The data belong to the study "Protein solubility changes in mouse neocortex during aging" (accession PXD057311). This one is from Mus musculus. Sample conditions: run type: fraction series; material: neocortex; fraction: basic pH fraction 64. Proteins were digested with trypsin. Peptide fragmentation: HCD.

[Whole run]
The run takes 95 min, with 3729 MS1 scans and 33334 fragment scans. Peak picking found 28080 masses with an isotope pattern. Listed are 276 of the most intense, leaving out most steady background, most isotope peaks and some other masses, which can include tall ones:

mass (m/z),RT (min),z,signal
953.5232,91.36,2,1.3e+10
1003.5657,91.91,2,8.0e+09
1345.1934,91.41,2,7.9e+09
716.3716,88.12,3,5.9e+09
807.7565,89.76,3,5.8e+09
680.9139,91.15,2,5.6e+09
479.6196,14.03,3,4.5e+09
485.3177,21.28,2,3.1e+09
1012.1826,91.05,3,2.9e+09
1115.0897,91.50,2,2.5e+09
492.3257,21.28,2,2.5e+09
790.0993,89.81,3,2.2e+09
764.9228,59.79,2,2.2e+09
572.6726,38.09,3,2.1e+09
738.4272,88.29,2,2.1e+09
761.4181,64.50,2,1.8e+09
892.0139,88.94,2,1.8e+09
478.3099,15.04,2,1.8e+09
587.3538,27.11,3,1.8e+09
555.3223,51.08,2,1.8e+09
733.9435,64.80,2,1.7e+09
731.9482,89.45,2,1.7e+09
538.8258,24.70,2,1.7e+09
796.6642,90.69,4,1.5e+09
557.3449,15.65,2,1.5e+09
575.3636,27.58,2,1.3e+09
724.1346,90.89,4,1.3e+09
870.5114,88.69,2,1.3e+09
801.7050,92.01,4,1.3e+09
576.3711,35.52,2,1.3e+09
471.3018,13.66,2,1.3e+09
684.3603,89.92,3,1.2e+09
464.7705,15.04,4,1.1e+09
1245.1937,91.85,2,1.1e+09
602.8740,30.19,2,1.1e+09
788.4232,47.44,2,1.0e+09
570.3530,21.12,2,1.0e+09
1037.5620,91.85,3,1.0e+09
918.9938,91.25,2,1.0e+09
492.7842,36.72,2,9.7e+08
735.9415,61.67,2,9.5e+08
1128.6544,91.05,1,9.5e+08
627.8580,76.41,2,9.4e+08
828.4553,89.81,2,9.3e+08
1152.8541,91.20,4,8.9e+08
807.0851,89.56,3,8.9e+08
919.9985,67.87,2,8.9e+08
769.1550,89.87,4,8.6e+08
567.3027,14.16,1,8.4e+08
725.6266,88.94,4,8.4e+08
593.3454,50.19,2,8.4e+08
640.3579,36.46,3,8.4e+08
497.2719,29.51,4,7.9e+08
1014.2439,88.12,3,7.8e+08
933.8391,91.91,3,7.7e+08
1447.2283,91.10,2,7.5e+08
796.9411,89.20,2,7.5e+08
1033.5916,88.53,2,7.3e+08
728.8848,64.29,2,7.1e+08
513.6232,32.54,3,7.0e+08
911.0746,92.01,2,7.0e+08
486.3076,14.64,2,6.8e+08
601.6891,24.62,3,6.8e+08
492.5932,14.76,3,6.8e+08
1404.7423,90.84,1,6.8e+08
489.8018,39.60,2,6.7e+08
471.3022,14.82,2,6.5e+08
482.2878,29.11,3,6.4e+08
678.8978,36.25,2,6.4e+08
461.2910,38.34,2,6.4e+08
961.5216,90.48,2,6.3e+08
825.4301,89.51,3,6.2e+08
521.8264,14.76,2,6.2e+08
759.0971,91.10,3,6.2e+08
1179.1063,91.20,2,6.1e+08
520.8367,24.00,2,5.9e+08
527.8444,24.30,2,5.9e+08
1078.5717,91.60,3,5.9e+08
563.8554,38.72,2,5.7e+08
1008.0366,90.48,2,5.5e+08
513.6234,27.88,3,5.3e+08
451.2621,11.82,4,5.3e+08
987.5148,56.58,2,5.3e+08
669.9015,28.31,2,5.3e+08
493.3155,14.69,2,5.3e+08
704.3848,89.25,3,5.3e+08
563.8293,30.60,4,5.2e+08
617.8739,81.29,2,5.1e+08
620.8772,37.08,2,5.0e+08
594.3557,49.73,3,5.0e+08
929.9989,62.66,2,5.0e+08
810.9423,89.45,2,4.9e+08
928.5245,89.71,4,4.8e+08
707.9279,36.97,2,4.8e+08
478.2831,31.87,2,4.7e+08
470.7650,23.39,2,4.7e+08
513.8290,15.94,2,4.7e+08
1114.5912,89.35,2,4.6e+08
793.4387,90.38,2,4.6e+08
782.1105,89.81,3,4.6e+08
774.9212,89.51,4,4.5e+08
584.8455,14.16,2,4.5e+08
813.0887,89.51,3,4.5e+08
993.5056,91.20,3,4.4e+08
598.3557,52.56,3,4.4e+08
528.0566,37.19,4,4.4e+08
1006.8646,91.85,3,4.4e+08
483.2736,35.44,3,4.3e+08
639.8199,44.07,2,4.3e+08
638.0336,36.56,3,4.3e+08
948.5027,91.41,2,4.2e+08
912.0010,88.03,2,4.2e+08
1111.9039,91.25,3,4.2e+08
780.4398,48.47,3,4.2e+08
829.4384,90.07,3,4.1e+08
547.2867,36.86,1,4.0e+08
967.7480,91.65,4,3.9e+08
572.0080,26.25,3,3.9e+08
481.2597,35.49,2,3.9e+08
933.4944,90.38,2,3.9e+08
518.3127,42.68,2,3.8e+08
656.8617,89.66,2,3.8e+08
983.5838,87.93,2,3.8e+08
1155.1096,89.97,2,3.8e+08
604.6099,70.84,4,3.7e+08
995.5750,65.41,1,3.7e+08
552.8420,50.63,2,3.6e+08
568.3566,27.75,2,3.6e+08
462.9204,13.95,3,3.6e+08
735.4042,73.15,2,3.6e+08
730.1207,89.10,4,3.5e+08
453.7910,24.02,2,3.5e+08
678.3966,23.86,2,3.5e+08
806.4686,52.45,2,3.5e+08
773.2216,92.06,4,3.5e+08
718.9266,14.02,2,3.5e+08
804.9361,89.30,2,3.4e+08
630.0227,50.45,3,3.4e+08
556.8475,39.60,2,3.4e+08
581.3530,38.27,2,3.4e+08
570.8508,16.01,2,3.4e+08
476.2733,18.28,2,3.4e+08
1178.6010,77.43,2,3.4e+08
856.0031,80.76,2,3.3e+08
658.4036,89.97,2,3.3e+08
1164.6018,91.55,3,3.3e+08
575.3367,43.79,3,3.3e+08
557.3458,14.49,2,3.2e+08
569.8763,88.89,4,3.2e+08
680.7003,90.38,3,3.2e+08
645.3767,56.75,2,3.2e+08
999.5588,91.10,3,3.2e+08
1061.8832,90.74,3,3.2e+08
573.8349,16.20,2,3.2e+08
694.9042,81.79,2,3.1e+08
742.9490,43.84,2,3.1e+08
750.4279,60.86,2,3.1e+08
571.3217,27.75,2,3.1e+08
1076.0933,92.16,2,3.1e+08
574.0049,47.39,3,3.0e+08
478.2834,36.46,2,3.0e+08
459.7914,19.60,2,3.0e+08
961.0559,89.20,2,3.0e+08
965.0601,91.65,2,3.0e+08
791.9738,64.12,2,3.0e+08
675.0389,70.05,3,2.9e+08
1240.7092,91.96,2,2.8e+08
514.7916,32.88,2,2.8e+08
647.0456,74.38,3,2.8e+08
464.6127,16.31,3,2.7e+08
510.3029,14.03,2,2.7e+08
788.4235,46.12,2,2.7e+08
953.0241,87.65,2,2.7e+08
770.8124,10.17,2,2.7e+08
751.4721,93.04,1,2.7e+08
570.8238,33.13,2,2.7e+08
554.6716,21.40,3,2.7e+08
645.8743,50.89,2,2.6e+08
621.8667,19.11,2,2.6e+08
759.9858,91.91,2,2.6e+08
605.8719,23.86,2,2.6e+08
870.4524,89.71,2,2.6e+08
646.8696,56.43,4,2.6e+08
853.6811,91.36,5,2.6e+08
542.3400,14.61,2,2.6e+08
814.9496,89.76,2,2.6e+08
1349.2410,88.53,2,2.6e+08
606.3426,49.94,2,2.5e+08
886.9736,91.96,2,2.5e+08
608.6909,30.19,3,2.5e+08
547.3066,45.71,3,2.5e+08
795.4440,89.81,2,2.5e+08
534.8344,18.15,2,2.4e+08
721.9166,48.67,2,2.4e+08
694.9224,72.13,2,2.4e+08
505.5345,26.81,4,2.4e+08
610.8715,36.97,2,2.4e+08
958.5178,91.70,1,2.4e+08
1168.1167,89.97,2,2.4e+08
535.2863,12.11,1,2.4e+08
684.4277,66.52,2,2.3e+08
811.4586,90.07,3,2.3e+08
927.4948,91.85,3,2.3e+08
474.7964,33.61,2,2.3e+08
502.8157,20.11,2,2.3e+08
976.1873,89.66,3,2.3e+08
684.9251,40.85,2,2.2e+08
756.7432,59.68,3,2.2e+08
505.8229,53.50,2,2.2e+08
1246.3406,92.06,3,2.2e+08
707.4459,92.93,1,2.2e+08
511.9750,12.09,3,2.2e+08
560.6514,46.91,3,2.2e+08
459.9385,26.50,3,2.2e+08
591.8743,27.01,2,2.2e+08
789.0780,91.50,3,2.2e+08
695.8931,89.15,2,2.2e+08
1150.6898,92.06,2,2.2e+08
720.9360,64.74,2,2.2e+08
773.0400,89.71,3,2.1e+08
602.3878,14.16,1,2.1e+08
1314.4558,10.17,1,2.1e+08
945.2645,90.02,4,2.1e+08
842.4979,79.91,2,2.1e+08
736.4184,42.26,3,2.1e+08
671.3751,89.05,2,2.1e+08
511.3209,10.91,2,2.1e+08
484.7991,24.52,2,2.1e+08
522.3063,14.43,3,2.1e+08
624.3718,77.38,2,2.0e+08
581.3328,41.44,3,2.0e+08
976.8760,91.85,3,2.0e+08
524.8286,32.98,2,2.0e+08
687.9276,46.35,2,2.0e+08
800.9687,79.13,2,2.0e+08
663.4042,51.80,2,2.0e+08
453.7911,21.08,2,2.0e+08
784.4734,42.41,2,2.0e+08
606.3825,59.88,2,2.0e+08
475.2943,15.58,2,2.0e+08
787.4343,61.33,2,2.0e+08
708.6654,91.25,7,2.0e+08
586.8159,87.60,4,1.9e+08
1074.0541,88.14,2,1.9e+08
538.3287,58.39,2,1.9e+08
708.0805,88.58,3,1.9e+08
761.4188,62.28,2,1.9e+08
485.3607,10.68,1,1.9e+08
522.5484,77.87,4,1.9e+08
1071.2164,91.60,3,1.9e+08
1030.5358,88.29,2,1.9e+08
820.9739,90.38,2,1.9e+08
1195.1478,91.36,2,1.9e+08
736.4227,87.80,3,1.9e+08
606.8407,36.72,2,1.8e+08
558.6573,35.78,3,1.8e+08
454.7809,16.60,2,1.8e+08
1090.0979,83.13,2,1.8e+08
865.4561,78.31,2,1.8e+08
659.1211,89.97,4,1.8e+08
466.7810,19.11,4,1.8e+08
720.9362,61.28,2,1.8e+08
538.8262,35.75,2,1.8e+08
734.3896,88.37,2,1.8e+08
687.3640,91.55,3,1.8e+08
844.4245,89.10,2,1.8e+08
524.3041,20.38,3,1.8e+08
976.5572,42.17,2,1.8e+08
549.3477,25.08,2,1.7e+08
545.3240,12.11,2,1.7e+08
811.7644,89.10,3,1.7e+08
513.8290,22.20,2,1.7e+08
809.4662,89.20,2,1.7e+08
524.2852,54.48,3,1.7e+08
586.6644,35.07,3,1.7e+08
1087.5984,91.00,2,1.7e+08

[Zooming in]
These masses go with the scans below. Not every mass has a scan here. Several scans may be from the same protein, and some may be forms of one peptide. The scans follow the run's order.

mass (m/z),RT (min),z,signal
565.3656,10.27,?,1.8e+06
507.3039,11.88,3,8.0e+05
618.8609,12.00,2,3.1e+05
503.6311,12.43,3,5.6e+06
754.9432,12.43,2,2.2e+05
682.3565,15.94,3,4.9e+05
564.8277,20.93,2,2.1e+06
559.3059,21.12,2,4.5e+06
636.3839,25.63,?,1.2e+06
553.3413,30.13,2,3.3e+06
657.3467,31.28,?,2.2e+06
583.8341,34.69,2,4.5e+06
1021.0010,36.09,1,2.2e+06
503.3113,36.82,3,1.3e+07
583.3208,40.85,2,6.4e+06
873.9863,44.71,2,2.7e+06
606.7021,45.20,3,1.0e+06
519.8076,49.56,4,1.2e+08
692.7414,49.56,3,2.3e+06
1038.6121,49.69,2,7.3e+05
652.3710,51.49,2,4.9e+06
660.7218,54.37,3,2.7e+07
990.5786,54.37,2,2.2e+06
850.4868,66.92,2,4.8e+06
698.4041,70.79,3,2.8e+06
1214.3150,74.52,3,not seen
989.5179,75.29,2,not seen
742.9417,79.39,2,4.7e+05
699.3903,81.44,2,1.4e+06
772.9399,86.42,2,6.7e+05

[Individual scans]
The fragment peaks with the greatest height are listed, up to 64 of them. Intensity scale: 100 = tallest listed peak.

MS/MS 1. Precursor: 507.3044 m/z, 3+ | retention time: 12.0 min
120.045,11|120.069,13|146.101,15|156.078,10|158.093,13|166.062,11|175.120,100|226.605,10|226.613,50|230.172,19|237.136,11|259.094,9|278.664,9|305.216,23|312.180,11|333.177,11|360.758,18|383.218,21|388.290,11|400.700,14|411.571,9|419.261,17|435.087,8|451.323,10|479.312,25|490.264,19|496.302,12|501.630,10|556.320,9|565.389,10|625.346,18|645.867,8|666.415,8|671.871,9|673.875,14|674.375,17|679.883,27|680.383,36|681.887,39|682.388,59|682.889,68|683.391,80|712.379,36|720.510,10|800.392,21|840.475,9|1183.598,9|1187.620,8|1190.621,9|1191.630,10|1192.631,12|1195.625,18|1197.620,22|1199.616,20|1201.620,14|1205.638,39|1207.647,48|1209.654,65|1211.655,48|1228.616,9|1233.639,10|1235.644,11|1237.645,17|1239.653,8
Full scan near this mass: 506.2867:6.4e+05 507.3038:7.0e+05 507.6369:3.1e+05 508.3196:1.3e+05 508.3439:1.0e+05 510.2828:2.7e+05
Candidate sequences:
1) (tmtpro)-NHEDK(tmtpro)IR (favoured, 80%)
2) (tmtpro)-NHDEK(tmtpro)LR (outside chance, 10%)
The fragments do not clearly separate these candidates.
Protein: EH domain-containing protein 1 (Ehd1, Q9WVK4), if the peptide is right
Marked peaks (first sequence):
| m/z | ion |
|---|---|
| 175.120 | y1+ |
| 720.510 | y3+ |
| 360.758 | y3++ |
| 419.261 | b1+ |
| 556.320 | b2+ |
| 278.664 | b2++ |
| 800.392 | b4+ |
| 400.700 | b4++ |
| 158.093 | y1-NH3+ |
| 501.630 | prec-NH3+++ |
| 305.216 | tag ion |

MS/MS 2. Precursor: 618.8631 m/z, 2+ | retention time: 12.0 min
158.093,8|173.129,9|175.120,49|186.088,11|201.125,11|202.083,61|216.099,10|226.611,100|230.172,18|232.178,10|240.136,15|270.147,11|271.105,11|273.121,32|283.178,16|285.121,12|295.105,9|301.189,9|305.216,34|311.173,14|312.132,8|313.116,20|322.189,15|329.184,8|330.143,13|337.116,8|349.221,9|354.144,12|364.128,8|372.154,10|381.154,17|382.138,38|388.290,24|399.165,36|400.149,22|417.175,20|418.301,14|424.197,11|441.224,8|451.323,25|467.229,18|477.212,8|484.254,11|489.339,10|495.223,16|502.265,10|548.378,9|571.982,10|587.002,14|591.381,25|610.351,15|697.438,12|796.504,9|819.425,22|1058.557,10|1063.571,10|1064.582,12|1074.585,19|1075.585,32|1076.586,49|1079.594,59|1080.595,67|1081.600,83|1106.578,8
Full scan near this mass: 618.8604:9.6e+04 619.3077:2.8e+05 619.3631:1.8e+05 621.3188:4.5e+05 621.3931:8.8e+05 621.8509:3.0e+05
Candidate sequences:
1) (tmtpro)-LAHAVHER (probable, 90%)
Protein: Acyl-coenzyme A thioesterase 1 (Acot1, O55137)
Marked peaks:
| m/z | ion |
|---|---|
| 175.120 | y1+ |
| 441.224 | y3+ |
| 819.425 | y7+ |
| 418.301 | b1+ |
| 489.339 | b2+ |
| 697.438 | b4+ |
| 349.221 | b4++ |
| 796.504 | b5+ |
| 158.093 | y1-NH3+ |
| 424.197 | y3-NH3+ |
| 610.351 | prec-NH3++ |
| 305.216 | tag ion |

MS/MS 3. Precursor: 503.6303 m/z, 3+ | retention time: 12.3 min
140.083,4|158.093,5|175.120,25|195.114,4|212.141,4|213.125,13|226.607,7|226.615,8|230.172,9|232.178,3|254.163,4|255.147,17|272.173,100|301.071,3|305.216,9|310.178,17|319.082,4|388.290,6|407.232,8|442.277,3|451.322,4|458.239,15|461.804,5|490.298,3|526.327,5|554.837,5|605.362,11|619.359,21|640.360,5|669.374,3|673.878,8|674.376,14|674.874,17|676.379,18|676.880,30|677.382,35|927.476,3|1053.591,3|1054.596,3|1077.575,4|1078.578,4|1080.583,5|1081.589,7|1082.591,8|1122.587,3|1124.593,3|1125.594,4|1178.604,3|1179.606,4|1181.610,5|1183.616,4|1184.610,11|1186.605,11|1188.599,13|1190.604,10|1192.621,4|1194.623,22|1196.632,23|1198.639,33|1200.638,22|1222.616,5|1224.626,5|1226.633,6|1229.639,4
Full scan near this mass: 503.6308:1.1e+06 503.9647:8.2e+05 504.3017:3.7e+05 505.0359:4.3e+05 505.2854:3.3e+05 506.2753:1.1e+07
Candidate sequences:
1) (tmtpro)-GQK(tmtpro)EGEPR (secure, 99%)
Protein: Plastin-3 (Pls3, Q99K51)
Marked peaks:
| m/z | ion |
|---|---|
| 175.120 | y1+ |
| 272.173 | y2+ |
| 458.239 | y4+ |
| 490.298 | b2+ |
| 461.804 | b3++ |
| 526.327 | b4++ |
| 554.837 | b5++ |
| 619.359 | b6++ |
| 158.093 | y1-NH3+ |
| 254.163 | y2-H2O+ |
| 255.147 | y2-NH3+ |
| 305.216 | tag ion |

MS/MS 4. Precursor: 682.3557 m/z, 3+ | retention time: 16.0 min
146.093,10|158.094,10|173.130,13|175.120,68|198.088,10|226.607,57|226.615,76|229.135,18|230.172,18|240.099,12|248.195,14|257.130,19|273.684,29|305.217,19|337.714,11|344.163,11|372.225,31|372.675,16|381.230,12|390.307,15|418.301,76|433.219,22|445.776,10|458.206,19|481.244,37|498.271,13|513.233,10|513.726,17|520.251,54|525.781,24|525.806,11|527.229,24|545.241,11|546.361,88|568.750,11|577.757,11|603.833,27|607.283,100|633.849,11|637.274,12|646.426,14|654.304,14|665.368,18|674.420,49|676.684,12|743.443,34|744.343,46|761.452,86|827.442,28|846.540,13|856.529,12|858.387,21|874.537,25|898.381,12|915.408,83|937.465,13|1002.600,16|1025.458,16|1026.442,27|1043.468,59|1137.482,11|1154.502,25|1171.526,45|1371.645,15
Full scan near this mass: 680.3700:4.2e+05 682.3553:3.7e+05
Candidate sequences:
1) (tmtpro)-LQQSLQQGNHSSGSNR (secure, 99%)
Protein: Myb-binding protein 1A (Mybbp1a, Q7TPV4)
Marked peaks:
| m/z | ion |
|---|---|
| 175.120 | y1+ |
| 433.219 | y4+ |
| 520.251 | y5+ |
| 607.283 | y6+ |
| 744.343 | y7+ |
| 372.675 | y7++ |
| 858.387 | y8+ |
| 915.408 | y9+ |
| 458.206 | y9++ |
| 1043.468 | y10+ |
| 1171.526 | y11+ |
| 1371.645 | y13+ |
| 418.301 | b1+ |
| 546.361 | b2+ |
| 674.420 | b3+ |
| 761.452 | b4+ |
| 874.537 | b5+ |
| 1002.600 | b6+ |
| 158.094 | y1-NH3+ |
| 898.381 | y9-NH3+ |
| 1025.458 | y10-H2O+ |
| 1026.442 | y10-NH3+ |
| 513.233 | y10-H2O++ |
| 513.726 | y10-NH3++ |
| 1154.502 | y11-NH3+ |
| 577.757 | y11-NH3++ |
| 743.443 | b4-H2O+ |
| 856.529 | b5-H2O+ |
| 390.307 | a1+ |
| 646.426 | a3+ |
| 846.540 | a5+ |
| 676.684 | prec-NH3+++ |
| 305.217 | tag ion |

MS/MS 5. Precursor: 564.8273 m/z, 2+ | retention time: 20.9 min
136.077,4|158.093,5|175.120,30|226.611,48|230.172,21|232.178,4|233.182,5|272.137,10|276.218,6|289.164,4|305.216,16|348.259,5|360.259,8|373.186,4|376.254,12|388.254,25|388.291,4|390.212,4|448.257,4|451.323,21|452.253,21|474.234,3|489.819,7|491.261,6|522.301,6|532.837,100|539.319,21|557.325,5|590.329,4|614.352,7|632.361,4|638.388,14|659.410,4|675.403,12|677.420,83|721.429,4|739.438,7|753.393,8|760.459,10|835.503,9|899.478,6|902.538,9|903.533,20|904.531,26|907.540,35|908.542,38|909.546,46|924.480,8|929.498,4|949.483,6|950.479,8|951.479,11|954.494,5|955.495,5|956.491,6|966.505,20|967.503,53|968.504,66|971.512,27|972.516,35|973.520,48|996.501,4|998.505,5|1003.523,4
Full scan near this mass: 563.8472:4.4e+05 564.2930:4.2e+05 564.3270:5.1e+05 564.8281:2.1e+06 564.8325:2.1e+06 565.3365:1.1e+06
Candidate sequences:
1) (tmtpro)-AYVTTNR (probable, 90%)
Protein: Arf-GAP with coiled-coil, ANK repeat and PH domain-containing protein (Acap3, Q6NXL5)
Marked peaks:
| m/z | ion |
|---|---|
| 175.120 | y1+ |
| 289.164 | y2+ |
| 390.212 | y3+ |
| 491.261 | y4+ |
| 590.329 | y5+ |
| 753.393 | y6+ |
| 376.254 | b1+ |
| 539.319 | b2+ |
| 638.388 | b3+ |
| 739.438 | b4+ |
| 158.093 | y1-NH3+ |
| 272.137 | y2-NH3+ |
| 373.186 | y3-NH3+ |
| 474.234 | y4-NH3+ |
| 721.429 | b4-H2O+ |
| 348.259 | a1+ |
| 136.077 | imm Y |
| 305.216 | tag ion |

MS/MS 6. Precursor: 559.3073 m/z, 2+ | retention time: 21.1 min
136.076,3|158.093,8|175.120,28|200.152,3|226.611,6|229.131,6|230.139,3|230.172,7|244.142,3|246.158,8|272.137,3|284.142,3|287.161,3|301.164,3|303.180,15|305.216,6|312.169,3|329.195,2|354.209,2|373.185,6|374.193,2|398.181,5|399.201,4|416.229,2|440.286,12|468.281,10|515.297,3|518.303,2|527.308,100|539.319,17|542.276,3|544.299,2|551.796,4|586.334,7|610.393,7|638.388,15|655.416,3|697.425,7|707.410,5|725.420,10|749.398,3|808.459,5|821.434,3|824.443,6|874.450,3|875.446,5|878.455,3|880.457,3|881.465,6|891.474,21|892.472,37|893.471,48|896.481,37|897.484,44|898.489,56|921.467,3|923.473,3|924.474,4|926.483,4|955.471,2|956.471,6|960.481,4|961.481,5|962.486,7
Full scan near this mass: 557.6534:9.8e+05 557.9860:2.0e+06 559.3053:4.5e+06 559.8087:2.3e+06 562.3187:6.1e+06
Candidate sequences:
1) (tmtpro)-YAVSM(ox)AR (secure, 99%)
Protein: Plastin-3 (Pls3, Q99K51)
Marked peaks:
| m/z | ion |
|---|---|
| 175.120 | y1+ |
| 246.158 | y2+ |
| 468.281 | b1+ |
| 539.319 | b2+ |
| 638.388 | b3+ |
| 725.420 | b4+ |
| 158.093 | y1-NH3+ |
| 229.131 | y2-NH3+ |
| 329.195 | y3-CH4SO+ |
| 416.229 | y4-CH4SO+ |
| 515.297 | y5-CH4SO+ |
| 586.334 | y6-CH4SO+ |
| 707.410 | b4-H2O+ |
| 808.459 | b5-CH4SO+ |
| 440.286 | a1+ |
| 610.393 | a3+ |
| 697.425 | a4+ |
| 527.308 | prec-CH4SO++ |
| 136.076 | imm Y |
| 305.216 | tag ion |

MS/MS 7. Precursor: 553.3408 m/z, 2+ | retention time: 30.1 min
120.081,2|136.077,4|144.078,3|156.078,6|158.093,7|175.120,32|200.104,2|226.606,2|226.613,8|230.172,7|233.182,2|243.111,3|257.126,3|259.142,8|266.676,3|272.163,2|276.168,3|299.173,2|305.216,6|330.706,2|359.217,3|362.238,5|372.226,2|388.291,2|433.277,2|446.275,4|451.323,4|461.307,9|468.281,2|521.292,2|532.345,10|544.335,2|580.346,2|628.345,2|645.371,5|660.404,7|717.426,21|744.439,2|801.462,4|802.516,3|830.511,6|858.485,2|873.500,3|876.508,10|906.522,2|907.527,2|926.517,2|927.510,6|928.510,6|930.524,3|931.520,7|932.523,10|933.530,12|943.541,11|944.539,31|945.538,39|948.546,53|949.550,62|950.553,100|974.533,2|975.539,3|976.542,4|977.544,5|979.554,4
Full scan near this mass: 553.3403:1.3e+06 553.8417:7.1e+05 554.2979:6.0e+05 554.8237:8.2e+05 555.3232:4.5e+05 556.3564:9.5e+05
Candidate sequences:
1) (tmtpro)-GVAQGLTR (secure, 99%)
Protein: Bridge-like lipid transfer protein family member 2 (Bltp2, Q5SYL3)
Marked peaks:
| m/z | ion |
|---|---|
| 175.120 | y1+ |
| 276.168 | y2+ |
| 446.275 | y4+ |
| 645.371 | y6+ |
| 744.439 | y7+ |
| 362.238 | b1+ |
| 461.307 | b2+ |
| 532.345 | b3+ |
| 660.404 | b4+ |
| 717.426 | b5+ |
| 830.511 | b6+ |
| 158.093 | y1-NH3+ |
| 259.142 | y2-NH3+ |
| 372.226 | y3-NH3+ |
| 628.345 | y6-NH3+ |
| 802.516 | a6+ |
| 544.335 | prec-H2O++ |
| 257.126 | int AQG |
| 272.163 | int GLT |
| 299.173 | int VAQ |
| 305.216 | tag ion |

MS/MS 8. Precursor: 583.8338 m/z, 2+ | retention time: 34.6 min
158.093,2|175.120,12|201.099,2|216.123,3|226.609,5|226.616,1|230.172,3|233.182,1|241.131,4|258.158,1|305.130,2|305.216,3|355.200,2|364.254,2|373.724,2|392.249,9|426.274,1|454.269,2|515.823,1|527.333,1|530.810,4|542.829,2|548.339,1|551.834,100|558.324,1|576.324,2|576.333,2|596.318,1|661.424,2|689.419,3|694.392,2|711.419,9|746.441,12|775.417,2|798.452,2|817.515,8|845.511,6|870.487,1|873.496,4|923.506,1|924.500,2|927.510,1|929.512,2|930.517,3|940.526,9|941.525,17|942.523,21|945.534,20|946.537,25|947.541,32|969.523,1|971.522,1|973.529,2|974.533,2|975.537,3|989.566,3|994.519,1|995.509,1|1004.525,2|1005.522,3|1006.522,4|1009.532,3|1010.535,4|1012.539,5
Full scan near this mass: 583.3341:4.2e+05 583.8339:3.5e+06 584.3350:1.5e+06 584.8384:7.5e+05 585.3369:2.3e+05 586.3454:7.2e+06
Candidate sequences:
1) (tmtpro)-SPSLGVM(ox)R (probable, 90%)
Protein: Fructosamine-3-kinase (Fn3k, Q9ER35)
Marked peaks:
| m/z | ion |
|---|---|
| 175.120 | y1+ |
| 775.417 | y7+ |
| 392.249 | b1+ |
| 576.333 | b3+ |
| 689.419 | b4+ |
| 746.441 | b5+ |
| 845.511 | b6+ |
| 158.093 | y1-NH3+ |
| 258.158 | y2-CH4SO+ |
| 305.130 | y2-NH3+ |
| 527.333 | y5-CH4SO+ |
| 711.419 | y7-CH4SO+ |
| 558.324 | b3-H2O+ |
| 974.533 | b7-H2O+ |
| 364.254 | a1+ |
| 548.339 | a3+ |
| 661.424 | a4+ |
| 817.515 | a6+ |
| 551.834 | prec-CH4SO++ |
| 305.216 | tag ion |
| 975.537 | b7-H2O+ isotope |

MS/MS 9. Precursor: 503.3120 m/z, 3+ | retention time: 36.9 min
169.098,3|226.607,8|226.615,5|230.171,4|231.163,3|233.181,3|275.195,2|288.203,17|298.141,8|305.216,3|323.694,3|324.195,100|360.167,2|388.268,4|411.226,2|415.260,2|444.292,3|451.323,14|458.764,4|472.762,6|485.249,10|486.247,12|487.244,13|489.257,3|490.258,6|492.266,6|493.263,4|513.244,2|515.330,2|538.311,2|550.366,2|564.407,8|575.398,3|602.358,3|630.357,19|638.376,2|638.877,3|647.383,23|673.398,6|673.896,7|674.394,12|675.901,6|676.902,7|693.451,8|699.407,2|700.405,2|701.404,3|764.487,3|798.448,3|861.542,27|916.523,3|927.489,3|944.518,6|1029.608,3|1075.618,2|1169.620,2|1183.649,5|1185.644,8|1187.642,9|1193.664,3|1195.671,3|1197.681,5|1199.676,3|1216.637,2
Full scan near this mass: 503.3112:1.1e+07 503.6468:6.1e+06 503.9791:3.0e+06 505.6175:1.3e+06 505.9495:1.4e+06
Candidate sequences:
1) (tmtpro)-RADPAELK(tmtpro) (secure, 99%)
Protein: Electrogenic aspartate/glutamate antiporter SLC25A13, mitochondrial (Slc25a13, Q9QXX4)
Marked peaks:
| m/z | ion |
|---|---|
| 451.323 | y1+ |
| 564.407 | y2+ |
| 693.451 | y3+ |
| 764.487 | y4+ |
| 861.542 | y5+ |
| 231.163 | b1++ |
| 647.383 | b3+ |
| 324.195 | b3++ |
| 944.518 | b6+ |
| 472.762 | b6++ |
| 515.330 | b2-NH3+ |
| 630.357 | b3-NH3+ |
| 798.448 | b5-NH3+ |
| 927.489 | b6-NH3+ |
| 916.523 | a6+ |
| 169.098 | int PA |
| 298.141 | int PAE |
| 411.226 | int PAEL |
| 305.216 | tag ion |

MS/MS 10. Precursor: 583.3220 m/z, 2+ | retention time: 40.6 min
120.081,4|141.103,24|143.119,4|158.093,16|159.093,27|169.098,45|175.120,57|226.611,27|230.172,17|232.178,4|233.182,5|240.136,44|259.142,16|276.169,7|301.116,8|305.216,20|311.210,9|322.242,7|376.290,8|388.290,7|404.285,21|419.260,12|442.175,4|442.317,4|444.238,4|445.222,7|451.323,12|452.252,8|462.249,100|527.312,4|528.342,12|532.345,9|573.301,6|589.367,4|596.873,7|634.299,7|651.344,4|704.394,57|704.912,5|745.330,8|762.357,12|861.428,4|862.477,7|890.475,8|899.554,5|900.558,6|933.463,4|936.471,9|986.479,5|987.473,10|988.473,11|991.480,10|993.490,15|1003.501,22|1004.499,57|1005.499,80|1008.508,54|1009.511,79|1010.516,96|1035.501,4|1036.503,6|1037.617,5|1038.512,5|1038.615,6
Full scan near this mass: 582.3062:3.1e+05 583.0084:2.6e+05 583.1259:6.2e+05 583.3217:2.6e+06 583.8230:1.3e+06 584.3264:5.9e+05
Candidate sequences:
1) (tmtpro)-VQGDWTR (secure, 99%)
Protein: Inositol polyphosphate 5-phosphatase OCRL (Ocrl, Q6NVF0)
Marked peaks:
| m/z | ion |
|---|---|
| 175.120 | y1+ |
| 276.169 | y2+ |
| 462.249 | y3+ |
| 634.299 | y5+ |
| 762.357 | y6+ |
| 404.285 | b1+ |
| 532.345 | b2+ |
| 589.367 | b3+ |
| 704.394 | b4+ |
| 890.475 | b5+ |
| 158.093 | y1-NH3+ |
| 259.142 | y2-NH3+ |
| 444.238 | y3-H2O+ |
| 445.222 | y3-NH3+ |
| 745.330 | y6-NH3+ |
| 376.290 | a1+ |
| 862.477 | a5+ |
| 301.116 | int QGD |
| 159.093 | imm W |
| 305.216 | tag ion |

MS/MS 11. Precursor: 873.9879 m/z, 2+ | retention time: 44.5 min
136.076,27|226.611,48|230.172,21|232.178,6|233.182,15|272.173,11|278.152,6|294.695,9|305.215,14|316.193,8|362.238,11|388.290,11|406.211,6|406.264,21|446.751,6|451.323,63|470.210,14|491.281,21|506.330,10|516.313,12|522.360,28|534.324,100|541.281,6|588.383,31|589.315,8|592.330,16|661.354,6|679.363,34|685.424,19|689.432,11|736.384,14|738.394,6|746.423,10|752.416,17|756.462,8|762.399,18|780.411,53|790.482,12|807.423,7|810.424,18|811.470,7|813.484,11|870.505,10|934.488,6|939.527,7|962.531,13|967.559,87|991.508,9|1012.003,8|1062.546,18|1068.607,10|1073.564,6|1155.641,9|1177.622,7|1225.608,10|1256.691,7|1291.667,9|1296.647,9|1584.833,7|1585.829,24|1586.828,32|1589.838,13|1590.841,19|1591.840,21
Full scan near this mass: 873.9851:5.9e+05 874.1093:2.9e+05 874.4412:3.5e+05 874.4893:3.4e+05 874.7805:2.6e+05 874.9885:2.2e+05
Candidate sequences:
1) (tmtpro)-GETSTPGGAYAK(tmtpro) (secure, 99%)
Protein: G-protein coupled receptor-associated sorting protein 1 (Gprasp1, Q5U4C1)
Marked peaks:
| m/z | ion |
|---|---|
| 451.323 | y1+ |
| 522.360 | y2+ |
| 685.424 | y3+ |
| 756.462 | y4+ |
| 813.484 | y5+ |
| 870.505 | y6+ |
| 967.559 | y7+ |
| 1068.607 | y8+ |
| 1155.641 | y9+ |
| 1256.691 | y10+ |
| 362.238 | b1+ |
| 491.281 | b2+ |
| 592.330 | b3+ |
| 679.363 | b4+ |
| 780.411 | b5+ |
| 934.488 | b7+ |
| 991.508 | b8+ |
| 1062.546 | b9+ |
| 1225.608 | b10+ |
| 1296.647 | b11+ |
| 661.354 | b4-H2O+ |
| 762.399 | b5-H2O+ |
| 752.416 | a5+ |
| 136.076 | imm Y |
| 305.215 | tag ion |
Probably co-isolated: (tmtpro)-TQPPM(ox)QYYNSQGDTTHK(tmtpro)/3 at m/z 874.11, with b2+ 534.324, y2+ 588.383, y3+ 689.432, y4+ 790.482, y6+ 962.531, y8+ 1177.622, y9+ 1291.667

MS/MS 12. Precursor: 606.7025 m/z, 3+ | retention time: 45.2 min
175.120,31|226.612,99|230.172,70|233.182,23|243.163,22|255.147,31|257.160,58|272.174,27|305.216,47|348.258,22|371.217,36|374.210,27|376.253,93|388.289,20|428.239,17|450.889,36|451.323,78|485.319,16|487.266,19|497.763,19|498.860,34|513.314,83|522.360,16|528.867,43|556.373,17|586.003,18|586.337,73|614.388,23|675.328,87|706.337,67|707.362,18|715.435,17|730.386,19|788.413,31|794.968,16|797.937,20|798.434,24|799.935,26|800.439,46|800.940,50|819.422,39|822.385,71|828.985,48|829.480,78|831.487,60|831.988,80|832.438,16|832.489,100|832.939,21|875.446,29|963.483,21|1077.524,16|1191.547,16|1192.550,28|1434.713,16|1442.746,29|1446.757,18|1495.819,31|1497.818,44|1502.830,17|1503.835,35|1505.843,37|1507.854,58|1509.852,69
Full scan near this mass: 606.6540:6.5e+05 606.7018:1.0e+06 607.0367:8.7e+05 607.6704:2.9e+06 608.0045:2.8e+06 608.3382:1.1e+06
Candidate sequences:
1) (tmtpro)-ASEDDIK(tmtpro)K(tmtpro) (probable, 90%)
Protein: Cyclic AMP-dependent transcription factor ATF-2 (Atf2, P16951)
Marked peaks:
| m/z | ion |
|---|---|
| 451.323 | y1+ |
| 498.860 | y3++ |
| 556.373 | y4++ |
| 376.253 | b1+ |
| 707.362 | b4+ |
| 822.385 | b5+ |
| 348.258 | a1+ |
| 305.216 | tag ion |

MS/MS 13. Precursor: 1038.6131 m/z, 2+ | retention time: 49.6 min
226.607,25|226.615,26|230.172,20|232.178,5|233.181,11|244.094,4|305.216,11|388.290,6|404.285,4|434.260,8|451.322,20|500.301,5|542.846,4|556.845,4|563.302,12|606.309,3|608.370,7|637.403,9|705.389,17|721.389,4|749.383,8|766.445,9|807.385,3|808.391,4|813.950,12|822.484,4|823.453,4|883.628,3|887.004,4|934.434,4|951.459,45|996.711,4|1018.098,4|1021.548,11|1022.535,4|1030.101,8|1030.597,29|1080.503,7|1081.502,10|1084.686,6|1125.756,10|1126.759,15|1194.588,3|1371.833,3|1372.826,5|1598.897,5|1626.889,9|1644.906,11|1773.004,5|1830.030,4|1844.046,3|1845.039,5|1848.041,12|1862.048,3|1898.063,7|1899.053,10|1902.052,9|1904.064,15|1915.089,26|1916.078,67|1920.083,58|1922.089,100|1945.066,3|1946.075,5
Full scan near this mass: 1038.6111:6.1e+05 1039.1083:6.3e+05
Candidate sequences:
1) (tmtpro)-ERDMDELK(tmtpro)K(tmtpro) (secure, 99%)
Protein: Sodium/potassium-transporting ATPase subunit alpha-1 (Atp1a1, Q8VDN2)
Marked peaks:
| m/z | ion |
|---|---|
| 451.322 | y1+ |
| 883.628 | y2+ |
| 996.711 | y3+ |
| 1125.756 | y4+ |
| 1371.833 | y6+ |
| 434.260 | b1+ |
| 705.389 | b3+ |
| 951.459 | b5+ |
| 1080.503 | b6+ |
| 934.434 | b5-NH3+ |
| 1030.101 | prec-NH3++ |
| 305.216 | tag ion |
| 1372.826 | y6+ isotope |

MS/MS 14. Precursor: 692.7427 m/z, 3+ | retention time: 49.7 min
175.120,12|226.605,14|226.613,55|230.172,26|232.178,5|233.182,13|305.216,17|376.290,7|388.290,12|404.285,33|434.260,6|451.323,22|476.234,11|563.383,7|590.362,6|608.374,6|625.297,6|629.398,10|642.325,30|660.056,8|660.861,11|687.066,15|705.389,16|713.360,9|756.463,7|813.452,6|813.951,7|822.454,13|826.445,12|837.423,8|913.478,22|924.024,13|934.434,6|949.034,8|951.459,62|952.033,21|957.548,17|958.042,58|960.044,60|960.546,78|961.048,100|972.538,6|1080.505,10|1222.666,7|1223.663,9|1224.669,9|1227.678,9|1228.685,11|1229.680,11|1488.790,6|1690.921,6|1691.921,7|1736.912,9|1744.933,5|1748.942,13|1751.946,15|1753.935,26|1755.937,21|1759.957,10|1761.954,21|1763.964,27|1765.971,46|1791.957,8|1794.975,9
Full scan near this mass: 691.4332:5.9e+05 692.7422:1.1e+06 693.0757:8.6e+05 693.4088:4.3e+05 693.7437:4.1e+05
Same neutral mass as scan 13, at another charge and at about the same time. The peaks in common include scan 13's b1+, b3+, b5+, b6+ and y1+.
Candidate sequences:
1) (tmtpro)-ERDMDELK(tmtpro)K(tmtpro) (probable, 90%)
Protein: Sodium/potassium-transporting ATPase subunit alpha-1 (Atp1a1, Q8VDN2)
Marked peaks:
| m/z | ion |
|---|---|
| 451.323 | y1+ |
| 563.383 | y4++ |
| 434.260 | b1+ |
| 590.362 | b2+ |
| 705.389 | b3+ |
| 951.459 | b5+ |
| 476.234 | b5++ |
| 1080.505 | b6+ |
| 813.452 | b8++ |
| 934.434 | b5-NH3+ |
| 687.066 | prec-NH3+++ |
| 305.216 | tag ion |
| 813.951 | b8++ isotope |

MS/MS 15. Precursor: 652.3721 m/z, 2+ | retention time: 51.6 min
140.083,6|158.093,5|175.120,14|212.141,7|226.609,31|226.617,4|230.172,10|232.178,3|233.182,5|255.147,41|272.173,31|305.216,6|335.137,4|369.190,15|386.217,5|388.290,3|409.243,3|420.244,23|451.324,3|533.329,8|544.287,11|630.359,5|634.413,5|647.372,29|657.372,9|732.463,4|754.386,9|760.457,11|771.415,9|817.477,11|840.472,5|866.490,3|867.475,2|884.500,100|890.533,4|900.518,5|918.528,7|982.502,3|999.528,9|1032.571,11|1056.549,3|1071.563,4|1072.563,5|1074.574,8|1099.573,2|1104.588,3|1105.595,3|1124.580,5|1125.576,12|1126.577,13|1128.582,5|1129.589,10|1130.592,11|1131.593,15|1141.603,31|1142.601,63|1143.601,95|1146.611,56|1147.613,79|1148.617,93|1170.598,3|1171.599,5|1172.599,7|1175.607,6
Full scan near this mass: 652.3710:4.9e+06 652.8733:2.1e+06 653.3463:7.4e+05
Candidate sequences:
1) (tmtpro)-DLNLGTNPR (secure, 99%)
Protein: Up-regulator of cell proliferation (Urgcp, Q5NCI0)
Marked peaks:
| m/z | ion |
|---|---|
| 175.120 | y1+ |
| 272.173 | y2+ |
| 386.217 | y3+ |
| 544.287 | y5+ |
| 657.372 | y6+ |
| 771.415 | y7+ |
| 884.500 | y8+ |
| 420.244 | b1+ |
| 533.329 | b2+ |
| 647.372 | b3+ |
| 760.457 | b4+ |
| 817.477 | b5+ |
| 918.528 | b6+ |
| 1032.571 | b7+ |
| 158.093 | y1-NH3+ |
| 255.147 | y2-NH3+ |
| 369.190 | y3-NH3+ |
| 754.386 | y7-NH3+ |
| 866.490 | y8-H2O+ |
| 867.475 | y8-NH3+ |
| 900.518 | b6-H2O+ |
| 732.463 | a4+ |
| 890.533 | a6+ |
| 305.216 | tag ion |

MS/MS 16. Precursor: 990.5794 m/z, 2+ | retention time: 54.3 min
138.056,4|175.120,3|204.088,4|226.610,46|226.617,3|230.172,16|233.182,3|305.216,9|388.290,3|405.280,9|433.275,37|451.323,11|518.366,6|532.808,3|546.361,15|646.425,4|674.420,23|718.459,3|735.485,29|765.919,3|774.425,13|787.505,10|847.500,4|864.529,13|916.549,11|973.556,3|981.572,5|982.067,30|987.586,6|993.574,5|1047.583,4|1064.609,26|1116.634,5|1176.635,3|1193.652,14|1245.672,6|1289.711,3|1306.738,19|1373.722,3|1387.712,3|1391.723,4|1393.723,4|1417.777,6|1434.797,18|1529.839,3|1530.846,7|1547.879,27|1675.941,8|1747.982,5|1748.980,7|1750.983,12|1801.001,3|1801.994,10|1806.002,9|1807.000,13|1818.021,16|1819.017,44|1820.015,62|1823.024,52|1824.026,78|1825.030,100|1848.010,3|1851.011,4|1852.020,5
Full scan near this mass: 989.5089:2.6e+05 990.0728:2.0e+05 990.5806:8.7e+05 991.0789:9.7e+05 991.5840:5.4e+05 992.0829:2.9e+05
Candidate sequences:
1) (tmtpro)-QLQLEAEEQRK(tmtpro) (secure, 99%)
Protein: Leucine-rich repeat-containing protein 47 (Lrrc47, Q505F5)
Marked peaks:
| m/z | ion |
|---|---|
| 451.323 | y1+ |
| 735.485 | y3+ |
| 864.529 | y4+ |
| 993.574 | y5+ |
| 1064.609 | y6+ |
| 532.808 | y6++ |
| 1193.652 | y7+ |
| 1306.738 | y8+ |
| 1434.797 | y9+ |
| 1547.879 | y10+ |
| 433.275 | b1+ |
| 546.361 | b2+ |
| 674.420 | b3+ |
| 787.505 | b4+ |
| 916.549 | b5+ |
| 987.586 | b6+ |
| 1116.634 | b7+ |
| 1245.672 | b8+ |
| 1373.722 | b9+ |
| 1529.839 | b10+ |
| 718.459 | y3-NH3+ |
| 847.500 | y4-NH3+ |
| 1047.583 | y6-NH3+ |
| 1176.635 | y7-NH3+ |
| 1289.711 | y8-NH3+ |
| 1417.777 | y9-NH3+ |
| 1530.846 | y10-NH3+ |
| 405.280 | a1+ |
| 518.366 | a2+ |
| 646.425 | a3+ |
| 981.572 | prec-H2O++ |
| 982.067 | prec-NH3++ |
| 305.216 | tag ion |

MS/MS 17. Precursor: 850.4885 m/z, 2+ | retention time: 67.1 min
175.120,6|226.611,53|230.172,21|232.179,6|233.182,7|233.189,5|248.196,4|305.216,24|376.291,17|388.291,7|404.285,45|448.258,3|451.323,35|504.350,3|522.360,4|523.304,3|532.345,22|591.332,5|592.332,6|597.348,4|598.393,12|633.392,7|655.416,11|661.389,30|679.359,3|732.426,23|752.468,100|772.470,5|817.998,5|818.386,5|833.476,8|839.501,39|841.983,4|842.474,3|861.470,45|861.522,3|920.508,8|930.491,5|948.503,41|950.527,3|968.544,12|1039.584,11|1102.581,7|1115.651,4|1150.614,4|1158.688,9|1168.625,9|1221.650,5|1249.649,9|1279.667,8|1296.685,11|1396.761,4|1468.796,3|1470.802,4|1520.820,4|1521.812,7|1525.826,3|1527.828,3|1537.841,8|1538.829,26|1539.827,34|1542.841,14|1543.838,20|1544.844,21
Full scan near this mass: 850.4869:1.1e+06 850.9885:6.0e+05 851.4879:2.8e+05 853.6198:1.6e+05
Candidate sequences:
1) (tmtpro)-VQEAESPGFK(tmtpro) (secure, 99%)
Protein: Sodium-dependent phosphate transporter 2 (Slc20a2, Q80UP8)
Marked peaks:
| m/z | ion |
|---|---|
| 451.323 | y1+ |
| 598.393 | y2+ |
| 655.416 | y3+ |
| 752.468 | y4+ |
| 839.501 | y5+ |
| 968.544 | y6+ |
| 1039.584 | y7+ |
| 1168.625 | y8+ |
| 1296.685 | y9+ |
| 404.285 | b1+ |
| 532.345 | b2+ |
| 661.389 | b3+ |
| 732.426 | b4+ |
| 861.470 | b5+ |
| 948.503 | b6+ |
| 1102.581 | b8+ |
| 1249.649 | b9+ |
| 950.527 | y6-H2O+ |
| 1150.614 | y8-H2O+ |
| 1279.667 | y9-NH3+ |
| 930.491 | b6-H2O+ |
| 376.291 | a1+ |
| 504.350 | a2+ |
| 633.392 | a3+ |
| 833.476 | a5+ |
| 920.508 | a6+ |
| 1221.650 | a9+ |
| 305.216 | tag ion |

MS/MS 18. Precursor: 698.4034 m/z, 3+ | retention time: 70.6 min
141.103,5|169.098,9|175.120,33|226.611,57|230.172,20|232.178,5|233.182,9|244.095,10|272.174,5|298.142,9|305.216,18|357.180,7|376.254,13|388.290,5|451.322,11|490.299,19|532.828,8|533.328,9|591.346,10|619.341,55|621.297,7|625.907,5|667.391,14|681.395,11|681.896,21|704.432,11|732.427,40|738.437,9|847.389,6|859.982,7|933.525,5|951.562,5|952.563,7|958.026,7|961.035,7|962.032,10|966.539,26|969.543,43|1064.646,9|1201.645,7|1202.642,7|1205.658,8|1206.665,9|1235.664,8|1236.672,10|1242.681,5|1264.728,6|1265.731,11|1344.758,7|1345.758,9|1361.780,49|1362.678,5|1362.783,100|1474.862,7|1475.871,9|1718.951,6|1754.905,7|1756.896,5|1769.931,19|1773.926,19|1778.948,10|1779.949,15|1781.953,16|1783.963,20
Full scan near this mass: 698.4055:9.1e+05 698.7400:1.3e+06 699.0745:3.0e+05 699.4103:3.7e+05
Candidate sequences:
1) (tmtpro)-ANELPAELTK(tmtpro)NER (secure, 99%)
Protein: Ankyrin repeat domain 29 (Ankrd29, D3YVV3)
Marked peaks:
| m/z | ion |
|---|---|
| 175.120 | y1+ |
| 951.562 | y5+ |
| 1064.646 | y6+ |
| 532.828 | y6++ |
| 1264.728 | y8+ |
| 1361.780 | y9+ |
| 681.395 | y9++ |
| 1474.862 | y10+ |
| 376.254 | b1+ |
| 490.299 | b2+ |
| 619.341 | b3+ |
| 732.427 | b4+ |
| 1344.758 | y9-NH3+ |
| 591.346 | a3+ |
| 704.432 | a4+ |
| 298.142 | int PAE |
| 357.180 | int NEL |
| 305.216 | tag ion |
| 533.328 | y6++ isotope |
| 1345.758 | y9-NH3+ isotope |
| 1475.871 | y10+ isotope |

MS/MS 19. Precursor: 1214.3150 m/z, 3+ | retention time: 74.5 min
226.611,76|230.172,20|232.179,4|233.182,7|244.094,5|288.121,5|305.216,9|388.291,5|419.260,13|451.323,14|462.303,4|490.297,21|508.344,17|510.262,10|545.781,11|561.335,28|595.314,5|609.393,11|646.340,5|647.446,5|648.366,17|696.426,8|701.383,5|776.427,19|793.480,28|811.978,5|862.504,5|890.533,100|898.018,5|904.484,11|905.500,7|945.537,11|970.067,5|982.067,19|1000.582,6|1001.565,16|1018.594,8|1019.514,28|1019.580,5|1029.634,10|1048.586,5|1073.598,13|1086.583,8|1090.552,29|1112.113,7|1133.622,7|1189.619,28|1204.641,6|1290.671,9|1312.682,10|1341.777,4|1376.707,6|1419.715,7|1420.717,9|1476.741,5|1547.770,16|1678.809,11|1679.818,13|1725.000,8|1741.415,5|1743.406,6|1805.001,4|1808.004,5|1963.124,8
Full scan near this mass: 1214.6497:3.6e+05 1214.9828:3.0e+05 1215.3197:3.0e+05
Candidate sequences:
1) (tmtpro)-NAASQQDAVTEGAMPAATGK(tmtpro)DQPPSTGK(tmtpro) (secure, 99%)
Protein: Myb-binding protein 1A (Mybbp1a, Q7TPV4)
Marked peaks:
| m/z | ion |
|---|---|
| 451.323 | y1+ |
| 508.344 | y2+ |
| 609.393 | y3+ |
| 696.426 | y4+ |
| 793.480 | y5+ |
| 890.533 | y6+ |
| 1018.594 | y7+ |
| 1133.622 | y8+ |
| 811.978 | y10++ |
| 862.504 | y11++ |
| 898.018 | y12++ |
| 1963.124 | y14+ |
| 982.067 | y14++ |
| 419.260 | b1+ |
| 490.297 | b2+ |
| 561.335 | b3+ |
| 648.366 | b4+ |
| 776.427 | b5+ |
| 904.484 | b6+ |
| 1019.514 | b7+ |
| 1090.552 | b8+ |
| 1189.619 | b9+ |
| 1290.671 | b10+ |
| 1419.715 | b11+ |
| 1476.741 | b12+ |
| 1547.770 | b13+ |
| 1678.809 | b14+ |
| 1000.582 | y7-H2O+ |
| 1001.565 | y7-NH3+ |
| 462.303 | a2+ |
| 244.094 | int QD |
| 288.121 | int TEG |
| 305.216 | tag ion |
| 1420.717 | b11+ isotope |
| 1679.818 | b14+ isotope |

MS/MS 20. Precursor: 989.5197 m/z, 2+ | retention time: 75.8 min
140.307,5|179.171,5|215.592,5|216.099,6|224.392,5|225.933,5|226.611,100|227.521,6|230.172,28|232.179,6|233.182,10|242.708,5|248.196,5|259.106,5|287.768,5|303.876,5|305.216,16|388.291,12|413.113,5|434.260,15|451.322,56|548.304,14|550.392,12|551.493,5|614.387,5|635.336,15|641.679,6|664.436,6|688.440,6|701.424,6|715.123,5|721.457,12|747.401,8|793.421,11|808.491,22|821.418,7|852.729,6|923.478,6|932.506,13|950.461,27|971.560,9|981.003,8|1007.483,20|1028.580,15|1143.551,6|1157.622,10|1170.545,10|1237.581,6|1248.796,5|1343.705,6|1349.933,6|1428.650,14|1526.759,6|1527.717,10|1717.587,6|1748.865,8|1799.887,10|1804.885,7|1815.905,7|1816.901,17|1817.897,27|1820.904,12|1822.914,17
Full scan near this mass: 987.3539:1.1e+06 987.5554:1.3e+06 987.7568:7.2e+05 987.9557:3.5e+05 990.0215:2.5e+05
Candidate sequences:
1) (tmtpro)-ENSWEGYSGNVK(tmtpro) (secure, 99%)
Protein: Protein phosphatase 1E (Ppm1e, Q80TL0)
Marked peaks:
| m/z | ion |
|---|---|
| 451.322 | y1+ |
| 550.392 | y2+ |
| 664.436 | y3+ |
| 721.457 | y4+ |
| 808.491 | y5+ |
| 971.560 | y6+ |
| 1028.580 | y7+ |
| 1157.622 | y8+ |
| 1343.705 | y9+ |
| 434.260 | b1+ |
| 548.304 | b2+ |
| 635.336 | b3+ |
| 821.418 | b4+ |
| 950.461 | b5+ |
| 1007.483 | b6+ |
| 1170.545 | b7+ |
| 1428.650 | b10+ |
| 1527.717 | b11+ |
| 1526.759 | y11-H2O+ |
| 793.421 | a4+ |
| 981.003 | prec-NH3++ |
| 259.106 | int SGN |
| 305.216 | tag ion |

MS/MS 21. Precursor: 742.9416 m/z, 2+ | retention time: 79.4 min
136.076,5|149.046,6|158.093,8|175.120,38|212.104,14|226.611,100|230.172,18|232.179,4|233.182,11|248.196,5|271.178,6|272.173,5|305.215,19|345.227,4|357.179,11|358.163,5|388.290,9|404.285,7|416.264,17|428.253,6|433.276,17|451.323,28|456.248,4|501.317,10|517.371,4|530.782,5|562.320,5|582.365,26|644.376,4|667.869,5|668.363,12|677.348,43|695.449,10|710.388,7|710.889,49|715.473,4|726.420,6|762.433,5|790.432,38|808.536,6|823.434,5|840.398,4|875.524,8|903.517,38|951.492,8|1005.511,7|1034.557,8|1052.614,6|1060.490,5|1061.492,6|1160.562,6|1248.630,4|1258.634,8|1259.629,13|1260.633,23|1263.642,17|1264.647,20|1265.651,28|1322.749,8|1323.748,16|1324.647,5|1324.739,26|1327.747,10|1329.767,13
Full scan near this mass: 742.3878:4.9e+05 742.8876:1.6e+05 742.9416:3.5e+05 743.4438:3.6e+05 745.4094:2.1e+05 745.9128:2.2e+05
Candidate sequences:
1) (tmtpro)-QEDLIMK(tmtpro) (secure, 99%)
Protein: Transcription initiation factor TFIID subunit 7 (Taf7, Q9R1C0)
Marked peaks:
| m/z | ion |
|---|---|
| 451.323 | y1+ |
| 582.365 | y2+ |
| 695.449 | y3+ |
| 808.536 | y4+ |
| 1052.614 | y6+ |
| 433.276 | b1+ |
| 562.320 | b2+ |
| 677.348 | b3+ |
| 790.432 | b4+ |
| 903.517 | b5+ |
| 1034.557 | b6+ |
| 762.433 | a4+ |
| 875.524 | a5+ |
| 358.163 | int EDL |
| 305.215 | tag ion |

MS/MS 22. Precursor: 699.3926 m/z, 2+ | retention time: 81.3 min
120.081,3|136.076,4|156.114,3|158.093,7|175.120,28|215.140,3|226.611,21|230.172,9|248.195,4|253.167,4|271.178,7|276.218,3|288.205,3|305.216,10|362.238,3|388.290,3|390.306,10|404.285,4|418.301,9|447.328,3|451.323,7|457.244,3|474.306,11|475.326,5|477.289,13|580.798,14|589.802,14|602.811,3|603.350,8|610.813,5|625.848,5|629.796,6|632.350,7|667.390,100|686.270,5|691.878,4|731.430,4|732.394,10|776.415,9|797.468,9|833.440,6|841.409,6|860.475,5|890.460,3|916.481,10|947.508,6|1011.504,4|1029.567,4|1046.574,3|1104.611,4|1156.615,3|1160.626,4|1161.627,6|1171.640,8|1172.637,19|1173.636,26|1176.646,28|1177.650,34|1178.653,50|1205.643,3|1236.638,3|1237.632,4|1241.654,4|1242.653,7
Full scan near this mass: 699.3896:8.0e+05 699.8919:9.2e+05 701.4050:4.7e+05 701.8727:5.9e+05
Candidate sequences:
1) (tmtpro)-LM(ox)TEESVIR (secure, 99%)
Protein: Ethylmalonyl-CoA decarboxylase (Echdc1, Q9D9V3)
Marked peaks:
| m/z | ion |
|---|---|
| 175.120 | y1+ |
| 288.205 | y2+ |
| 474.306 | y4+ |
| 603.350 | y5+ |
| 732.394 | y6+ |
| 833.440 | y7+ |
| 418.301 | b1+ |
| 1011.504 | b6+ |
| 158.093 | y1-NH3+ |
| 271.178 | y2-NH3+ |
| 916.481 | y8-CH4SO+ |
| 731.430 | b4-CH4SO+ |
| 860.475 | b5-CH4SO+ |
| 947.508 | b6-CH4SO+ |
| 1046.574 | b7-CH4SO+ |
| 1205.643 | b8-H2O+ |
| 390.306 | a1+ |
| 667.390 | prec-CH4SO++ |
| 305.216 | tag ion |

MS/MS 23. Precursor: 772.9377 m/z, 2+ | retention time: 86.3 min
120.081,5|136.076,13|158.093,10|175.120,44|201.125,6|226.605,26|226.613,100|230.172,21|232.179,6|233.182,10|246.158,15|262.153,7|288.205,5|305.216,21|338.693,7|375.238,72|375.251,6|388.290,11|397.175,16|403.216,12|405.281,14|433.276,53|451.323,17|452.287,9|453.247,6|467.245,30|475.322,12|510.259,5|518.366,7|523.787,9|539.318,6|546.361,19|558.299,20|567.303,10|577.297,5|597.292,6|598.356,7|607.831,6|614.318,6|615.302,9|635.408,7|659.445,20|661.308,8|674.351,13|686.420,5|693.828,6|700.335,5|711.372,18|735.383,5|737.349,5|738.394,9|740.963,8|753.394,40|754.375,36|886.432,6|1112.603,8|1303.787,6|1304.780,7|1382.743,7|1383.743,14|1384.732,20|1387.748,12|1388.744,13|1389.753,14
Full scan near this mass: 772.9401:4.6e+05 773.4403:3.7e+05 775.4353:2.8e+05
Candidate sequences:
1) (tmtpro)-QLLDPPSDLSR (secure, 99%)
Protein: Up-regulator of cell proliferation (Urgcp, Q5NCI0)
Marked peaks:
| m/z | ion |
|---|---|
| 175.120 | y1+ |
| 262.153 | y2+ |
| 375.238 | y3+ |
| 577.297 | y5+ |
| 674.351 | y6+ |
| 886.432 | y8+ |
| 1112.603 | y10+ |
| 433.276 | b1+ |
| 546.361 | b2+ |
| 659.445 | b3+ |
| 158.093 | y1-NH3+ |
| 753.394 | y7-H2O+ |
| 754.375 | y7-NH3+ |
| 405.281 | a1+ |
| 518.366 | a2+ |
| 397.175 | int DPPS |
| 510.259 | int PPSDL |
| 597.292 | int PPSDLS |
| 305.216 | tag ion |

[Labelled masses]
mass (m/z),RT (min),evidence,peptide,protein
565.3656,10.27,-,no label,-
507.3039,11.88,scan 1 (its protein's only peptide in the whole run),(tmtpro)-NHEDK(tmtpro)IR (uncertain),"Ehd1, if the peptide is right (rests on one peptide)"
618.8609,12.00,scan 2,(tmtpro)-LAHAVHER,Acot1
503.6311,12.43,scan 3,(tmtpro)-GQK(tmtpro)EGEPR,Pls3
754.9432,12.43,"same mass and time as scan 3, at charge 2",(tmtpro)-GQK(tmtpro)EGEPR,Pls3
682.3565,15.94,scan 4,(tmtpro)-LQQSLQQGNHSSGSNR,Mybbp1a
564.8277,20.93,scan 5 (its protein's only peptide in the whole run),(tmtpro)-AYVTTNR,Acap3 (rests on one peptide)
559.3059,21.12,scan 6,(tmtpro)-YAVSM(ox)AR,Pls3
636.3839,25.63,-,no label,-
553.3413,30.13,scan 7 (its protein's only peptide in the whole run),(tmtpro)-GVAQGLTR,Bltp2 (rests on one peptide)
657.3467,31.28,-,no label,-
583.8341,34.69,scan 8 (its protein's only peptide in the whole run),(tmtpro)-SPSLGVM(ox)R,Fn3k (rests on one peptide)
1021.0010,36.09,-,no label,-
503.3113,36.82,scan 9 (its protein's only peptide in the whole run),(tmtpro)-RADPAELK(tmtpro),Slc25a13 (rests on one peptide)
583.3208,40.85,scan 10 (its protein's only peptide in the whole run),(tmtpro)-VQGDWTR,Ocrl (rests on one peptide)
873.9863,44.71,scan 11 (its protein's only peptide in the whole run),(tmtpro)-GETSTPGGAYAK(tmtpro),Gprasp1 (rests on one peptide)
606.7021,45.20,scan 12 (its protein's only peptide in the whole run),(tmtpro)-ASEDDIK(tmtpro)K(tmtpro),Atf2 (rests on one peptide)
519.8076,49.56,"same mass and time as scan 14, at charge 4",(tmtpro)-ERDMDELK(tmtpro)K(tmtpro),Atp1a1
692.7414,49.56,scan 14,(tmtpro)-ERDMDELK(tmtpro)K(tmtpro),Atp1a1
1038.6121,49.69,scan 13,(tmtpro)-ERDMDELK(tmtpro)K(tmtpro),Atp1a1
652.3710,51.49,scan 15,(tmtpro)-DLNLGTNPR,Urgcp
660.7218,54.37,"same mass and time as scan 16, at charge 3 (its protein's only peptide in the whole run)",(tmtpro)-QLQLEAEEQRK(tmtpro),Lrrc47 (rests on one peptide)
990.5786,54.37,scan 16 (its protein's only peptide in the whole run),(tmtpro)-QLQLEAEEQRK(tmtpro),Lrrc47 (rests on one peptide)
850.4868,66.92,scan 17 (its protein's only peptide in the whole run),(tmtpro)-VQEAESPGFK(tmtpro),Slc20a2 (rests on one peptide)
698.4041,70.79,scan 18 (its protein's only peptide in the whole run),(tmtpro)-ANELPAELTK(tmtpro)NER,Ankrd29 (rests on one peptide)
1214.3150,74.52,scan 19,(tmtpro)-NAASQQDAVTEGAMPAATGK(tmtpro)DQPPSTGK(tmtpro),Mybbp1a
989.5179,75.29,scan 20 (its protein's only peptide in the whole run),(tmtpro)-ENSWEGYSGNVK(tmtpro),Ppm1e (rests on one peptide)
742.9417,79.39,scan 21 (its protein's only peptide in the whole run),(tmtpro)-QEDLIMK(tmtpro),Taf7 (rests on one peptide)
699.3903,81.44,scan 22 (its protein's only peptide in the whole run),(tmtpro)-LM(ox)TEESVIR,Echdc1 (rests on one peptide)
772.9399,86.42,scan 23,(tmtpro)-QLLDPPSDLSR,Urgcp

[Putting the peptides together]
- Scans 3 and 6: 2 peptides of Plastin-3 (Pls3, Q99K51). These scans cover residues 313-320 and 588-594 of its 630 residues.
- Scans 4 and 19: 2 peptides of Myb-binding protein 1A (Mybbp1a, Q7TPV4). These scans cover residues 1116-1131 and 1195-1222 of its 1344 residues.
- Scans 15 and 23: 2 peptides of Up-regulator of cell proliferation (Urgcp, Q5NCI0). These scans cover residues 297-305 and 837-847 of its 926 residues.